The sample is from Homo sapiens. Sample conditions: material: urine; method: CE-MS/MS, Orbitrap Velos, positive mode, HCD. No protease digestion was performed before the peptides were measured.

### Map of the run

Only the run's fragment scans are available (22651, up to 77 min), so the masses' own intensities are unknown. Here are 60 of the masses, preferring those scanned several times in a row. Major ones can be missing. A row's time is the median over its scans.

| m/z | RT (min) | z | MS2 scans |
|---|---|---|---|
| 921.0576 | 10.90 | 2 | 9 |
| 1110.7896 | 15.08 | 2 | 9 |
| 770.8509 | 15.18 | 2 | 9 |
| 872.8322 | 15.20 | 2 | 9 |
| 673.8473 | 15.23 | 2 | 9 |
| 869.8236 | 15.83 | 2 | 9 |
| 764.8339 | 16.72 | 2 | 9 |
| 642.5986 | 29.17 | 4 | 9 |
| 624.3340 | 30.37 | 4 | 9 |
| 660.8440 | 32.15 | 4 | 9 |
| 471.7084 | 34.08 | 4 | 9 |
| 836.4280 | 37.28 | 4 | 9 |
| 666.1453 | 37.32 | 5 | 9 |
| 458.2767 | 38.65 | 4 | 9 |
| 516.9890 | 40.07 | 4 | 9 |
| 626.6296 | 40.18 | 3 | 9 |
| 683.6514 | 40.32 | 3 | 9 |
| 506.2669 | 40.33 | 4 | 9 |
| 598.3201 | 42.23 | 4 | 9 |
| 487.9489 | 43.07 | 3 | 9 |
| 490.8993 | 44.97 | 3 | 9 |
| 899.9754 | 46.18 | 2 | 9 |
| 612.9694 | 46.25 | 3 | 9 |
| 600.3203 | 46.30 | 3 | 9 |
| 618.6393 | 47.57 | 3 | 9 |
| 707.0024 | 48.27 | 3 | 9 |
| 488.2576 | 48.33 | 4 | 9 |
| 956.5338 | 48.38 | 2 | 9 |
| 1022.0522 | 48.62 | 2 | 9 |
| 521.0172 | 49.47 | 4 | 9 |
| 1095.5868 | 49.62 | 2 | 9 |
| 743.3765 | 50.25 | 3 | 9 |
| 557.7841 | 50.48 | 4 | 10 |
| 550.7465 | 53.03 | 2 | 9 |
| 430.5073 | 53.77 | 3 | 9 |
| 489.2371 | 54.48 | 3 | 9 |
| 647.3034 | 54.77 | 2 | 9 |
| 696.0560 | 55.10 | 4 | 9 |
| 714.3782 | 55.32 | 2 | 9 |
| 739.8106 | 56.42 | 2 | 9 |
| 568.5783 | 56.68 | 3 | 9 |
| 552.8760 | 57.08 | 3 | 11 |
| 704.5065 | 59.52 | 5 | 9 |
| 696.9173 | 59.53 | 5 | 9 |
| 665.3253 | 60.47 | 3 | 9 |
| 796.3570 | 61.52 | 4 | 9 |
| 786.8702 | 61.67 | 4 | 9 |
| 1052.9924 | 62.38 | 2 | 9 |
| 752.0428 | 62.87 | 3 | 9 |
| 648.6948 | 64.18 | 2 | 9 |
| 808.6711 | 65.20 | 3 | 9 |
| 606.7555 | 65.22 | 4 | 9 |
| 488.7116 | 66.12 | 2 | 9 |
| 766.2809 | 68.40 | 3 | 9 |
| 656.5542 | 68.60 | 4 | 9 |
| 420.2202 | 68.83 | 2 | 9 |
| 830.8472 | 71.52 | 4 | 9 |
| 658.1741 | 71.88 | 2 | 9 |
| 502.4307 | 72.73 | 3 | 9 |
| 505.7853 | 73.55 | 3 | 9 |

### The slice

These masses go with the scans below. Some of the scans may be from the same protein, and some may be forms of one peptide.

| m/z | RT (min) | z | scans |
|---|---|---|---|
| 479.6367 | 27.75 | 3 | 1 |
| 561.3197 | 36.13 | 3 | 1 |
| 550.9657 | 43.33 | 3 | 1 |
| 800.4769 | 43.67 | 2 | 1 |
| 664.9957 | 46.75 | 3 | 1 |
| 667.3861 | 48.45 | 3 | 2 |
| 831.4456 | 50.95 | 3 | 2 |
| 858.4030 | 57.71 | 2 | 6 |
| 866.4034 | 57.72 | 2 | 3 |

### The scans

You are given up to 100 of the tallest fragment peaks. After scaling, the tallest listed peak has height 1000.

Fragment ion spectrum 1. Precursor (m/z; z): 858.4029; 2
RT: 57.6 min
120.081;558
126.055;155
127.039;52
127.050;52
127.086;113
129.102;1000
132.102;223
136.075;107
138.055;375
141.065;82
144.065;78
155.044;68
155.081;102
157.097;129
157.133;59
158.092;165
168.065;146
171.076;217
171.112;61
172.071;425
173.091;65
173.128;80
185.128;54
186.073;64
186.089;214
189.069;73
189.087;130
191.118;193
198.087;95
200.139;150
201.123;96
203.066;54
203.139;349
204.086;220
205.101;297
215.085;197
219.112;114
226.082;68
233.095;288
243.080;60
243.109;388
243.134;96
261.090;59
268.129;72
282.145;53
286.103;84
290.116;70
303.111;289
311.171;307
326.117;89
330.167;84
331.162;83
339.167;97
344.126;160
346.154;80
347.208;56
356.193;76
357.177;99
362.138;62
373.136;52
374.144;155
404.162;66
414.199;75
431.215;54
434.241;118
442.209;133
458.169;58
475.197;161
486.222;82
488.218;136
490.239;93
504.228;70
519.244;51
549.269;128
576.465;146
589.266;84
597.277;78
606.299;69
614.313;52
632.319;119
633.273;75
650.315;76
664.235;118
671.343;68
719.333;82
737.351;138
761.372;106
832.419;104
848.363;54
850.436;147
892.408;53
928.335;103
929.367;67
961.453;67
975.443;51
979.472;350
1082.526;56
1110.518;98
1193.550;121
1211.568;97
Candidate: FAKSDTSLEMTMGNAL
Confidence: 0.99
Peaks accounted for: 132.102 = y1 +L | 203.139 = y2 +A | 606.299 = y6 | 219.112 = b2 +FA | 347.208 = b3 +K | 434.241 = b4 +S | 549.269 = b5 +D | 650.315 = b6 +T | 737.351 = b7 +S | 850.436 = b8 +L | 979.472 = b9 +E | 490.239 = b9²⁺ | 1110.518 = b10 +M | 1211.568 = b11 +T | 185.128 = y2-H2O | 356.193 = y4-H2O | 357.177 = y4-NH3 | 488.218 = y5-NH3 | 589.266 = y6-NH3 | 848.363 = y8-H2O | 719.333 = b7-H2O | 832.419 = b8-H2O | 961.453 = b9-H2O | 1193.550 = b11-H2O | 597.277 = b11-H2O²⁺ | 191.118 = a2 | 1082.526 = a10 | 243.109 = int GNA | 290.116 = int TMG | 303.111 = int MGN | 330.167 = int SLE | 331.162 = int KSD | 344.126 = int EMT-H2O | 362.138 = int EMT | 404.162 = int TMGN | 431.215 = int TSLE | 120.081 = F immonium

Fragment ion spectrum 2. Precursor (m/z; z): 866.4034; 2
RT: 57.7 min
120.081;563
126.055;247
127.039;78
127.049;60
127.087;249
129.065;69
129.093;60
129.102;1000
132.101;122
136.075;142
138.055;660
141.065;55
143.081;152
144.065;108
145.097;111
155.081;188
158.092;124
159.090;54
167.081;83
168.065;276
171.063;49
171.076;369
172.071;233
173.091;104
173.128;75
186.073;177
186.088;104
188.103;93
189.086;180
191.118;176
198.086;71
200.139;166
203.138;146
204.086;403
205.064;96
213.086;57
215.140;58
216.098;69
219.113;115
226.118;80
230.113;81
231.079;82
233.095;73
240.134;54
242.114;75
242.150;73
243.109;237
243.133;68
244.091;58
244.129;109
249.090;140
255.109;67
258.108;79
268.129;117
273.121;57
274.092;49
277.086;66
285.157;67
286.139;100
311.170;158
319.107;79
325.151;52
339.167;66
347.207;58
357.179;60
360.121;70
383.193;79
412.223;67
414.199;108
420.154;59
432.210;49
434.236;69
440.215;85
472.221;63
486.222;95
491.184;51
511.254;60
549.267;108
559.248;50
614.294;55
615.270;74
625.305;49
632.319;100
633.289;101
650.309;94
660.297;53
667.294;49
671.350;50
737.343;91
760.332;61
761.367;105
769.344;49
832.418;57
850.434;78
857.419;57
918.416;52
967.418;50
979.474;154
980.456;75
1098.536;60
Against scan 1, this peptide measures about 16.00 Da heavier. The peaks in common include that scan's b4, b5, b6, b7, b8, b9, y1 and y2.
Candidate: FAKSDTSLEM(ox)TMGNAL
Confidence: 0.60
Alternative assignments: FAKSDTSLEMTM(ox)GNAL [0.40]
Fragments explained for the leading candidate: 132.101 = y1 +L | 203.138 = y2 +A | 219.113 = b2 +FA | 347.207 = b3 +K | 434.236 = b4 +S | 549.267 = b5 +D | 650.309 = b6 +T | 737.343 = b7 +S | 850.434 = b8 +L | 979.474 = b9 +E | 357.179 = y4-NH3 | 633.289 = b6-NH3 | 832.418 = b8-H2O | 191.118 = a2 | 120.081 = F immonium

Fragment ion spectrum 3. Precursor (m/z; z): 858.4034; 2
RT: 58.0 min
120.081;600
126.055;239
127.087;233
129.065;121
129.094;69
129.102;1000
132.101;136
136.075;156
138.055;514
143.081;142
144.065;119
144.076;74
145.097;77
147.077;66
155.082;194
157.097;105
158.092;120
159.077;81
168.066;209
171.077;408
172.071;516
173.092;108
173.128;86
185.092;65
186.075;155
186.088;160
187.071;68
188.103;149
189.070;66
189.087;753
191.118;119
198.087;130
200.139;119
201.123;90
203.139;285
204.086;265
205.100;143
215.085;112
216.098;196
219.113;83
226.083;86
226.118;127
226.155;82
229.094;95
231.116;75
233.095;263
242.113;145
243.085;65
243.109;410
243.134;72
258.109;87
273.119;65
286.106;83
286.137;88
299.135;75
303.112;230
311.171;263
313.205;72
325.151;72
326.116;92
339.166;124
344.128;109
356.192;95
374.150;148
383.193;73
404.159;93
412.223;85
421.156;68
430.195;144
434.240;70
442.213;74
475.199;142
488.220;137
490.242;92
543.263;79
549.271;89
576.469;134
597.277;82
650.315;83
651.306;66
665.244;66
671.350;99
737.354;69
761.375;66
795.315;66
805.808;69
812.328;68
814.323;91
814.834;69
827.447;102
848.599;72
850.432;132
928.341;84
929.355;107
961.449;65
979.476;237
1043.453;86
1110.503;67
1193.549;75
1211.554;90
The same precursor as scan 1 and at about the same time. Shared peaks include that scan's b7, b8, b9, b9²⁺, b10, b11, y1 and y2.
Candidate: FAKSDTSLEMTMGNAL
Confidence: 0.99
Peaks accounted for: 132.101 = y1 +L | 203.139 = y2 +A | 219.113 = b2 +FA | 434.240 = b4 +KS | 549.271 = b5 +D | 650.315 = b6 +T | 737.354 = b7 +S | 850.432 = b8 +L | 979.476 = b9 +E | 490.242 = b9²⁺ | 1110.503 = b10 +M | 1211.554 = b11 +T | 356.192 = y4-H2O | 488.220 = y5-NH3 | 961.449 = b9-H2O | 1193.549 = b11-H2O | 597.277 = b11-H2O²⁺ | 191.118 = a2 | 120.081 = F immonium

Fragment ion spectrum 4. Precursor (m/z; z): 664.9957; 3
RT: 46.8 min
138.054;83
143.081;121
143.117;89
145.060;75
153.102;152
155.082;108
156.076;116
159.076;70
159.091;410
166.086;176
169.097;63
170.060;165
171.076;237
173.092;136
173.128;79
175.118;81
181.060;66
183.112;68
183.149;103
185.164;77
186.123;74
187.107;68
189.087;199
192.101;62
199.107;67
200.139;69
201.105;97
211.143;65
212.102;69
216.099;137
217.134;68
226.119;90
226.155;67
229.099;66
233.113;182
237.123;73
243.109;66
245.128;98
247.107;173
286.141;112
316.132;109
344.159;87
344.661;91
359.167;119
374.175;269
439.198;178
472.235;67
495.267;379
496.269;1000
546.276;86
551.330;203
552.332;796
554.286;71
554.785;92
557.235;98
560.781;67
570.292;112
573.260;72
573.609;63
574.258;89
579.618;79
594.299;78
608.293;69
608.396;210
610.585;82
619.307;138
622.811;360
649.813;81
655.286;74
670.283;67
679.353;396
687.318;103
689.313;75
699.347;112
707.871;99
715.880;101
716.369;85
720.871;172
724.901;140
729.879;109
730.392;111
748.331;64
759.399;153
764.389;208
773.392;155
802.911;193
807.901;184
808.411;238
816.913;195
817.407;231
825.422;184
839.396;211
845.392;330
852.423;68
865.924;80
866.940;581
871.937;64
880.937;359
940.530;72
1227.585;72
Candidate: SRDTINRWSAGLTSSQVD
Confidence: 0.90
Peaks accounted for: 233.113 = y2 +VD | 359.167 = b3 +SRD | 594.299 = b10²⁺ | 622.811 = b11²⁺ +G | 679.353 = b12²⁺ +L | 729.879 = b13²⁺ +T | 773.392 = b14²⁺ +S | 816.913 = b15²⁺ +S | 880.937 = b16²⁺ +Q | 1227.585 = b11-NH3 | 720.871 = b13-H2O²⁺ | 764.389 = b14-H2O²⁺ | 807.901 = b15-H2O²⁺ | 871.937 = b16-H2O²⁺ | 216.099 = int SAG | 159.091 = W immonium

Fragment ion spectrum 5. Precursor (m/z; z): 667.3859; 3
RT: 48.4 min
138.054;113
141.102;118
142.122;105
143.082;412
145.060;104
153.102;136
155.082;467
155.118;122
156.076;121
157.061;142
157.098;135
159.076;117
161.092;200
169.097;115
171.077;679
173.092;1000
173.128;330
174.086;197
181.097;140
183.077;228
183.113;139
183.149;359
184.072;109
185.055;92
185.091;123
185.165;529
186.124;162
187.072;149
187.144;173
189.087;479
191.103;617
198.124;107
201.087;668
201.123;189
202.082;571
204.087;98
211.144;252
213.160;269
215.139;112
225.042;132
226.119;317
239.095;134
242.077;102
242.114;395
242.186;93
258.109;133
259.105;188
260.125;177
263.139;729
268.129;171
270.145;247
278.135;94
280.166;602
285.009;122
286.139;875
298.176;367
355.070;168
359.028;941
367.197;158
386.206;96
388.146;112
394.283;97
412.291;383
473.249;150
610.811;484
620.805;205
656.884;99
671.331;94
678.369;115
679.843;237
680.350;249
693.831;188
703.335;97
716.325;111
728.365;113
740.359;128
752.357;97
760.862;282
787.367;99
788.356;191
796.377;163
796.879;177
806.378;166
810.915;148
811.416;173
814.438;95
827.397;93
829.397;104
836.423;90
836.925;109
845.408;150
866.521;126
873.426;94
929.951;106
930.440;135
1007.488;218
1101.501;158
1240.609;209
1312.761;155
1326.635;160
Candidate: VLKAPDKNVIFSPLSISTA
Confidence: 0.90
Peaks accounted for: 191.103 = y2 +TA | 278.135 = y3 +S | 213.160 = b2 +VL | 412.291 = b4 +KA | 1312.761 = b12 | 656.884 = b12²⁺ | 173.092 = y2-H2O | 260.125 = y3-H2O | 394.283 = b4-H2O | 185.165 = a2

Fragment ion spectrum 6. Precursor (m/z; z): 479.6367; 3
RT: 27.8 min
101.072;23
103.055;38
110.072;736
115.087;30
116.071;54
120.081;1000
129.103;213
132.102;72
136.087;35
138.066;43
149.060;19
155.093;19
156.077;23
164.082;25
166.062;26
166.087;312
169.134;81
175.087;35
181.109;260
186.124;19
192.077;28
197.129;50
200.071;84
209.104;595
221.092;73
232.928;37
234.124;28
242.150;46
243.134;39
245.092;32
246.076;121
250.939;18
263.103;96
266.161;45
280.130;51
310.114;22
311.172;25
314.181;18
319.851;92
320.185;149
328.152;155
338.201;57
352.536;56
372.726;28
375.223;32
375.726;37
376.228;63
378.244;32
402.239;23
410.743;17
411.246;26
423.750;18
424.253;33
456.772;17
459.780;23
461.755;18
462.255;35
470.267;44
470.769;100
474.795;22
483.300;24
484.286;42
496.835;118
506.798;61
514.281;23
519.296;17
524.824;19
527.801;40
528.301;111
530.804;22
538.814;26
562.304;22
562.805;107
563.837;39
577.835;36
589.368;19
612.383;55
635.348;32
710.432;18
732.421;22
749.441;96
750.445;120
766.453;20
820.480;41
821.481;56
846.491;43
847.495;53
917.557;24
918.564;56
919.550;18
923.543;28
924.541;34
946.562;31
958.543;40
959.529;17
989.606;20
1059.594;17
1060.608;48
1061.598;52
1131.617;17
Candidate: KSSKVVHKAVLQL
Confidence: 0.30
Alternative assignments: another sequence or form [0.70]
Peaks accounted for: 132.102 = y1 +L | 766.453 = b7 | 483.300 = b9²⁺ +KA | 589.368 = b11²⁺ +VL | 242.150 = y2-H2O | 243.134 = y2-NH3 | 989.606 = y9-NH3 | 612.383 = b6-NH3 | 749.441 = b7-NH3 | 375.223 = b7-NH3²⁺ | 101.072 = Q immonium | 110.072 = H immonium

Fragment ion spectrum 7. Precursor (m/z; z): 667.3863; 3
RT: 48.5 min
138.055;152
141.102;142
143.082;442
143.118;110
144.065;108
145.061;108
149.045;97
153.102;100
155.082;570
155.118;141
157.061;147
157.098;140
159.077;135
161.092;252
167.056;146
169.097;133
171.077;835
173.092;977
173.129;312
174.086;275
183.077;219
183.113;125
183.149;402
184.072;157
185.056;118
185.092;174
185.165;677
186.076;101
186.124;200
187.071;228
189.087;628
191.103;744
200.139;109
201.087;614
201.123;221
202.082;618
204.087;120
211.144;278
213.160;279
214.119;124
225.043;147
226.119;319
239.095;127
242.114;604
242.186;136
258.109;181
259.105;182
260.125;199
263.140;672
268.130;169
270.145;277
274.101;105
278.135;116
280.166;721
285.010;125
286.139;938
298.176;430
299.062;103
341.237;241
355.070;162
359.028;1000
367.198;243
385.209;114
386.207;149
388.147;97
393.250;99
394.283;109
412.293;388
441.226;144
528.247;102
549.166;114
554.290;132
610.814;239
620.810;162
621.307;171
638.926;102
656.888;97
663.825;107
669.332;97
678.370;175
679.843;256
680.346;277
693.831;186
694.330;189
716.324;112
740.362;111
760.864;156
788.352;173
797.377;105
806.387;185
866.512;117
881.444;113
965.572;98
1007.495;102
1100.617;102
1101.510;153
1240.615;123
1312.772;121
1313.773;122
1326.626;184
Same precursor as scan 5 and at about the same time. The peaks in common include scan 5's b2, b4, b12, b12²⁺, y2 and y3.
Candidate: VLKAPDKNVIFSPLSISTA
Confidence: 0.90
Peaks accounted for: 191.103 = y2 +TA | 278.135 = y3 +S | 213.160 = b2 +VL | 412.293 = b4 +KA | 866.512 = b8 | 965.572 = b9 +V | 1312.772 = b12 +IFS | 656.888 = b12²⁺ | 173.092 = y2-H2O | 260.125 = y3-H2O | 394.283 = b4-H2O | 185.165 = a2 | 1313.773 = b12 M+1

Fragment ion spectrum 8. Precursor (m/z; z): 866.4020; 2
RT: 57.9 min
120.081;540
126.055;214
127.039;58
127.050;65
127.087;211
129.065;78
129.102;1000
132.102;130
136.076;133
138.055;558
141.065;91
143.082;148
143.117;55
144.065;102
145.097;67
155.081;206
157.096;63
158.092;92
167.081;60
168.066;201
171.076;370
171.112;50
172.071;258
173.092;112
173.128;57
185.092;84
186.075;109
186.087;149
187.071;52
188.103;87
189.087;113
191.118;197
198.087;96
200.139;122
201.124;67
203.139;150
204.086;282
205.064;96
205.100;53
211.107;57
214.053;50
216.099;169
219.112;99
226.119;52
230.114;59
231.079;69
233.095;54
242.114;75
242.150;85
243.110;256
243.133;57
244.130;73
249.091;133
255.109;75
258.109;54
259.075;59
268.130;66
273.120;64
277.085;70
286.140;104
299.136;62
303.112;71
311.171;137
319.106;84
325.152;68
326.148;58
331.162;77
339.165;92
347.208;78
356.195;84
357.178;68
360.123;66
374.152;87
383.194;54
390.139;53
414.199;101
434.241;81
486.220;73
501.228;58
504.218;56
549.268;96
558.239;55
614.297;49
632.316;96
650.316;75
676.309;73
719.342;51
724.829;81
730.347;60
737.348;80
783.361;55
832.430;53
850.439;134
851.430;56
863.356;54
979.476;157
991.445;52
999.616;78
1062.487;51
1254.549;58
Against scan 3, this peptide measures about 16.00 Da heavier. Shared peaks include that scan's b4, b5, b6, b7, b8, b9, y1 and y2.
Candidate: FAKSDTSLEM(ox)TMGNAL
Confidence: 0.65
Alternative assignments: FAKSDTSLEMTM(ox)GNAL [0.35]
Fragments explained for the leading candidate: 132.102 = y1 +L | 203.139 = y2 +A | 219.112 = b2 +FA | 347.208 = b3 +K | 434.241 = b4 +S | 549.268 = b5 +D | 650.316 = b6 +T | 737.348 = b7 +S | 850.439 = b8 +L | 979.476 = b9 +E | 356.195 = y4-H2O | 357.178 = y4-NH3 | 719.342 = b7-H2O | 191.118 = a2 | 120.081 = F immonium

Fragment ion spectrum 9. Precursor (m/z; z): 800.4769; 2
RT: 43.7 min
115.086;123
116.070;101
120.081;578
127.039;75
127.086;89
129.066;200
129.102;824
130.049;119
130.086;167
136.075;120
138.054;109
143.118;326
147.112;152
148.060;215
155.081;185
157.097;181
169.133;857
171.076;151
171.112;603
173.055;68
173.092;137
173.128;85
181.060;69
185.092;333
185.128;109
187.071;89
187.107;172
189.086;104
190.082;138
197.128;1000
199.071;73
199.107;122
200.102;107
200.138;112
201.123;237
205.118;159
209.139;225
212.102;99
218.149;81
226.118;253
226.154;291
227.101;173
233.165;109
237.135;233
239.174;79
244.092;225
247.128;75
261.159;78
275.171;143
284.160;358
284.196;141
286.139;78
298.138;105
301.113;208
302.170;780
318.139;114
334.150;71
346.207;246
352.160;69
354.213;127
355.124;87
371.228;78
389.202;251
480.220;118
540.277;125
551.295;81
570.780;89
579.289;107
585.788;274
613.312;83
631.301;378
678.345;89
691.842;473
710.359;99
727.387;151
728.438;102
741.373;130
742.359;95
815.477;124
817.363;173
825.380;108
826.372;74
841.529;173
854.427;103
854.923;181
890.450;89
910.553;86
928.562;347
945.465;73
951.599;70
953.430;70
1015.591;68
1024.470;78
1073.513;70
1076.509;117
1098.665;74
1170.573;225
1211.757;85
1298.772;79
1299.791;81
Candidate: VALSPKKNIFISPVS
Confidence: 0.99
Peaks accounted for: 205.118 = y2 +VS | 302.170 = y3 +P | 389.202 = y4 +S | 171.112 = b2 +VA | 284.196 = b3 +L | 371.228 = b4 +S | 951.599 = b9 | 1098.665 = b10 +F | 1211.757 = b11 +I | 1298.772 = b12 +S | 187.107 = y2-H2O | 284.160 = y3-H2O | 143.118 = a2 | 120.081 = F immonium

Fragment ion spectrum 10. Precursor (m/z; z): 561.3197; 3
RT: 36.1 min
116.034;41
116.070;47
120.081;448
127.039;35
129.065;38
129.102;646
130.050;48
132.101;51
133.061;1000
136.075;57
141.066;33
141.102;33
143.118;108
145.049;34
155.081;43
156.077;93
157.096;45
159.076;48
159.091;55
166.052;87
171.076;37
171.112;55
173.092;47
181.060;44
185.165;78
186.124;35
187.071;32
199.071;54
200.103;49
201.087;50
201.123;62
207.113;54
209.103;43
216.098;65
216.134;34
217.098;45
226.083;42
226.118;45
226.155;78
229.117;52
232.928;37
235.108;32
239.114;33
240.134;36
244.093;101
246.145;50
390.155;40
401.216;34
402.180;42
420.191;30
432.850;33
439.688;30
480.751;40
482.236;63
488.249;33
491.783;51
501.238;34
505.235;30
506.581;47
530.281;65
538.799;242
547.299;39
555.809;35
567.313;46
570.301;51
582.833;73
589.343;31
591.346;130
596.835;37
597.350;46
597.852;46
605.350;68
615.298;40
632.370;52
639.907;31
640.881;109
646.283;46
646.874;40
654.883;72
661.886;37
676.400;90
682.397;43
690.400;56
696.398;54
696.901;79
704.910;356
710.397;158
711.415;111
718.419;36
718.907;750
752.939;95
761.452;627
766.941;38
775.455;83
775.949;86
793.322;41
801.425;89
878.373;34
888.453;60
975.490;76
Candidate: NEVKRAQRQVVAGLN
Confidence: 0.99
Peaks accounted for: 133.061 = y1 +N | 246.145 = y2 +L | 244.093 = b2 +NE | 491.783 = b8²⁺ | 555.809 = b9²⁺ +Q | 605.350 = b10²⁺ +V | 654.883 = b11²⁺ +V | 690.400 = b12²⁺ +A | 718.907 = b13²⁺ +G | 775.455 = b14²⁺ +L | 116.034 = y1-NH3 | 229.117 = y2-NH3 | 661.886 = y12-NH3²⁺ | 711.415 = y13-NH3²⁺ | 775.949 = y14-NH3²⁺ | 226.083 = b2-H2O | 547.299 = b9-NH3²⁺ | 596.835 = b10-NH3²⁺ | 710.397 = b13-NH3²⁺ | 766.941 = b14-NH3²⁺ | 216.098 = a2

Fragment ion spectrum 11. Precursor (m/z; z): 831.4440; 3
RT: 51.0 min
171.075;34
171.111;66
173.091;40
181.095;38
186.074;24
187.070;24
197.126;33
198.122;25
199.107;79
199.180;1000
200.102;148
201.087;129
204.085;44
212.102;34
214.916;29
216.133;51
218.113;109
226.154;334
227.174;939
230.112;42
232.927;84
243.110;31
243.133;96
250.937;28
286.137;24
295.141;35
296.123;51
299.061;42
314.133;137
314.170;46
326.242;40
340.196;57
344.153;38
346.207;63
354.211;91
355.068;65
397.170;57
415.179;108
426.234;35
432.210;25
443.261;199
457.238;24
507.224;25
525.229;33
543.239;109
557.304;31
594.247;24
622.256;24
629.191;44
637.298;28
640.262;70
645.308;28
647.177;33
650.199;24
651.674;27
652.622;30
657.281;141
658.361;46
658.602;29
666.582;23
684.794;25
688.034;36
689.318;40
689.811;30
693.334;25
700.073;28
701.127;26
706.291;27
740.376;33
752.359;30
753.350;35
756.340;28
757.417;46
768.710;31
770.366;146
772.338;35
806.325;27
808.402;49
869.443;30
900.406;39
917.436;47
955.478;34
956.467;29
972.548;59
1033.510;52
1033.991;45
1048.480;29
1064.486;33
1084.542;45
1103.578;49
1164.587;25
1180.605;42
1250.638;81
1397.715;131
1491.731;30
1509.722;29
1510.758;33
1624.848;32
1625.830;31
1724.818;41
Candidate: IIVPTDTQNIFFMSKVTNPKQA
Confidence: 0.99
Peaks accounted for: 218.113 = y2 +QA | 346.207 = y3 +K | 443.261 = y4 +P | 557.304 = y5 +N | 757.417 = y7 +VT | 972.548 = y9 +SK | 1103.578 = y10 +M | 1250.638 = y11 +F | 1397.715 = y12 +F | 1624.848 = y14 +NI | 227.174 = b2 +II | 326.242 = b3 +V | 200.102 = y2-H2O | 201.087 = y2-NH3 | 426.234 = y4-NH3 | 199.180 = a2 | 171.111 = int PT-CO | 181.095 = int PT-H2O | 197.126 = int VP | 198.122 = int SK-H2O | 199.107 = int PT | 212.102 = int NP | 216.133 = int SK | 226.154 = int PK | 230.112 = int TQ | 243.110 = int QN | 295.141 = int FF | 296.123 = int PTD-H2O | 314.133 = int PTD | 340.196 = int NPK | 344.153 = int TQN | 354.211 = int PKQ | 415.179 = int PTDT | 457.238 = int TQNI | 543.239 = int PTDTQ | 657.281 = int PTDTQN

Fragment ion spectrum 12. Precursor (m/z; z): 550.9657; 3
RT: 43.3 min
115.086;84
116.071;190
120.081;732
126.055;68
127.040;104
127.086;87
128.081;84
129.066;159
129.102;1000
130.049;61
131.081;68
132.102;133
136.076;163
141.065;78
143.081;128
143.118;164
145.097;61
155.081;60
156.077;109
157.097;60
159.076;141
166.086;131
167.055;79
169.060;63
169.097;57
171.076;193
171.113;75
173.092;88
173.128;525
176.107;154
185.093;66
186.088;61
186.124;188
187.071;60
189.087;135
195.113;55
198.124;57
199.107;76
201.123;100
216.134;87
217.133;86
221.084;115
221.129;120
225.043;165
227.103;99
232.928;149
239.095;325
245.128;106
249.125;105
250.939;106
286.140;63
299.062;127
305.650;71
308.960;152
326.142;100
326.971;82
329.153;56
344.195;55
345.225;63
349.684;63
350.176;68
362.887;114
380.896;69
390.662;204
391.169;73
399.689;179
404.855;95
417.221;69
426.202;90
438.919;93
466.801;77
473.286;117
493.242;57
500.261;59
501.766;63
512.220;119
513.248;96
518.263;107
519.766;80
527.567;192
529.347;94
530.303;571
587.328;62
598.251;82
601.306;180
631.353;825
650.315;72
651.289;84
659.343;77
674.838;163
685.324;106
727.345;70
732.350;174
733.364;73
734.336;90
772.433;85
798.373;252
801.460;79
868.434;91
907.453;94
Candidate: FTSKADLSGITGARNL
Confidence: 0.99
Peaks accounted for: 132.102 = y1 +L | 473.286 = y4 +ARN | 530.303 = y5 +G | 631.353 = y6 +T | 801.460 = y8 +GI | 249.125 = b2 +FT | 650.315 = b6 | 907.453 = b9 +LSG | 518.263 = b5-NH3 | 501.766 = b10-H2O²⁺ | 221.129 = a2 | 120.081 = F immonium

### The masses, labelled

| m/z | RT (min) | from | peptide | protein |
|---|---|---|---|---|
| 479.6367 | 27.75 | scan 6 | KSSKVVHKAVLQL (only a guess) | SERPINA6, if the peptide is right |
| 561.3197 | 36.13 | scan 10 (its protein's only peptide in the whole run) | NEVKRAQRQVVAGLN | KNG1 (rests on one peptide) |
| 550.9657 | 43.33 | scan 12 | FTSKADLSGITGARNL | SERPINA3 |
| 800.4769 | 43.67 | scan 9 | VALSPKKNIFISPVS | SERPINA6 |
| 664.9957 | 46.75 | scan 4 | SRDTINRWSAGLTSSQVD | SERPINA6 |
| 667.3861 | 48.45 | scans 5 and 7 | VLKAPDKNVIFSPLSISTA | SERPINA3 |
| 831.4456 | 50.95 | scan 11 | IIVPTDTQNIFFMSKVTNPKQA | SERPINA3 |
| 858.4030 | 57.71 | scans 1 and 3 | FAKSDTSLEMTMGNAL | SERPINA6 |
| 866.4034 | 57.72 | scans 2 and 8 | FAKSDTSLEM(ox)TMGNAL (site uncertain) | SERPINA6 |

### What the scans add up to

- Scans 1, 2, 3, 4, 8 and 9: 3 peptides of Corticosteroid-binding globulin (SERPINA6, P08185). These scans cover residues 55-69, 116-131 and 281-298 of its 405 residues. Scan 6 may belong here too.
- Scans 5, 7, 11 and 12: 3 peptides of Alpha-1-antichymotrypsin (SERPINA3, P01011). These scans cover residues 65-83, 337-352 and 402-423 of its 423 residues.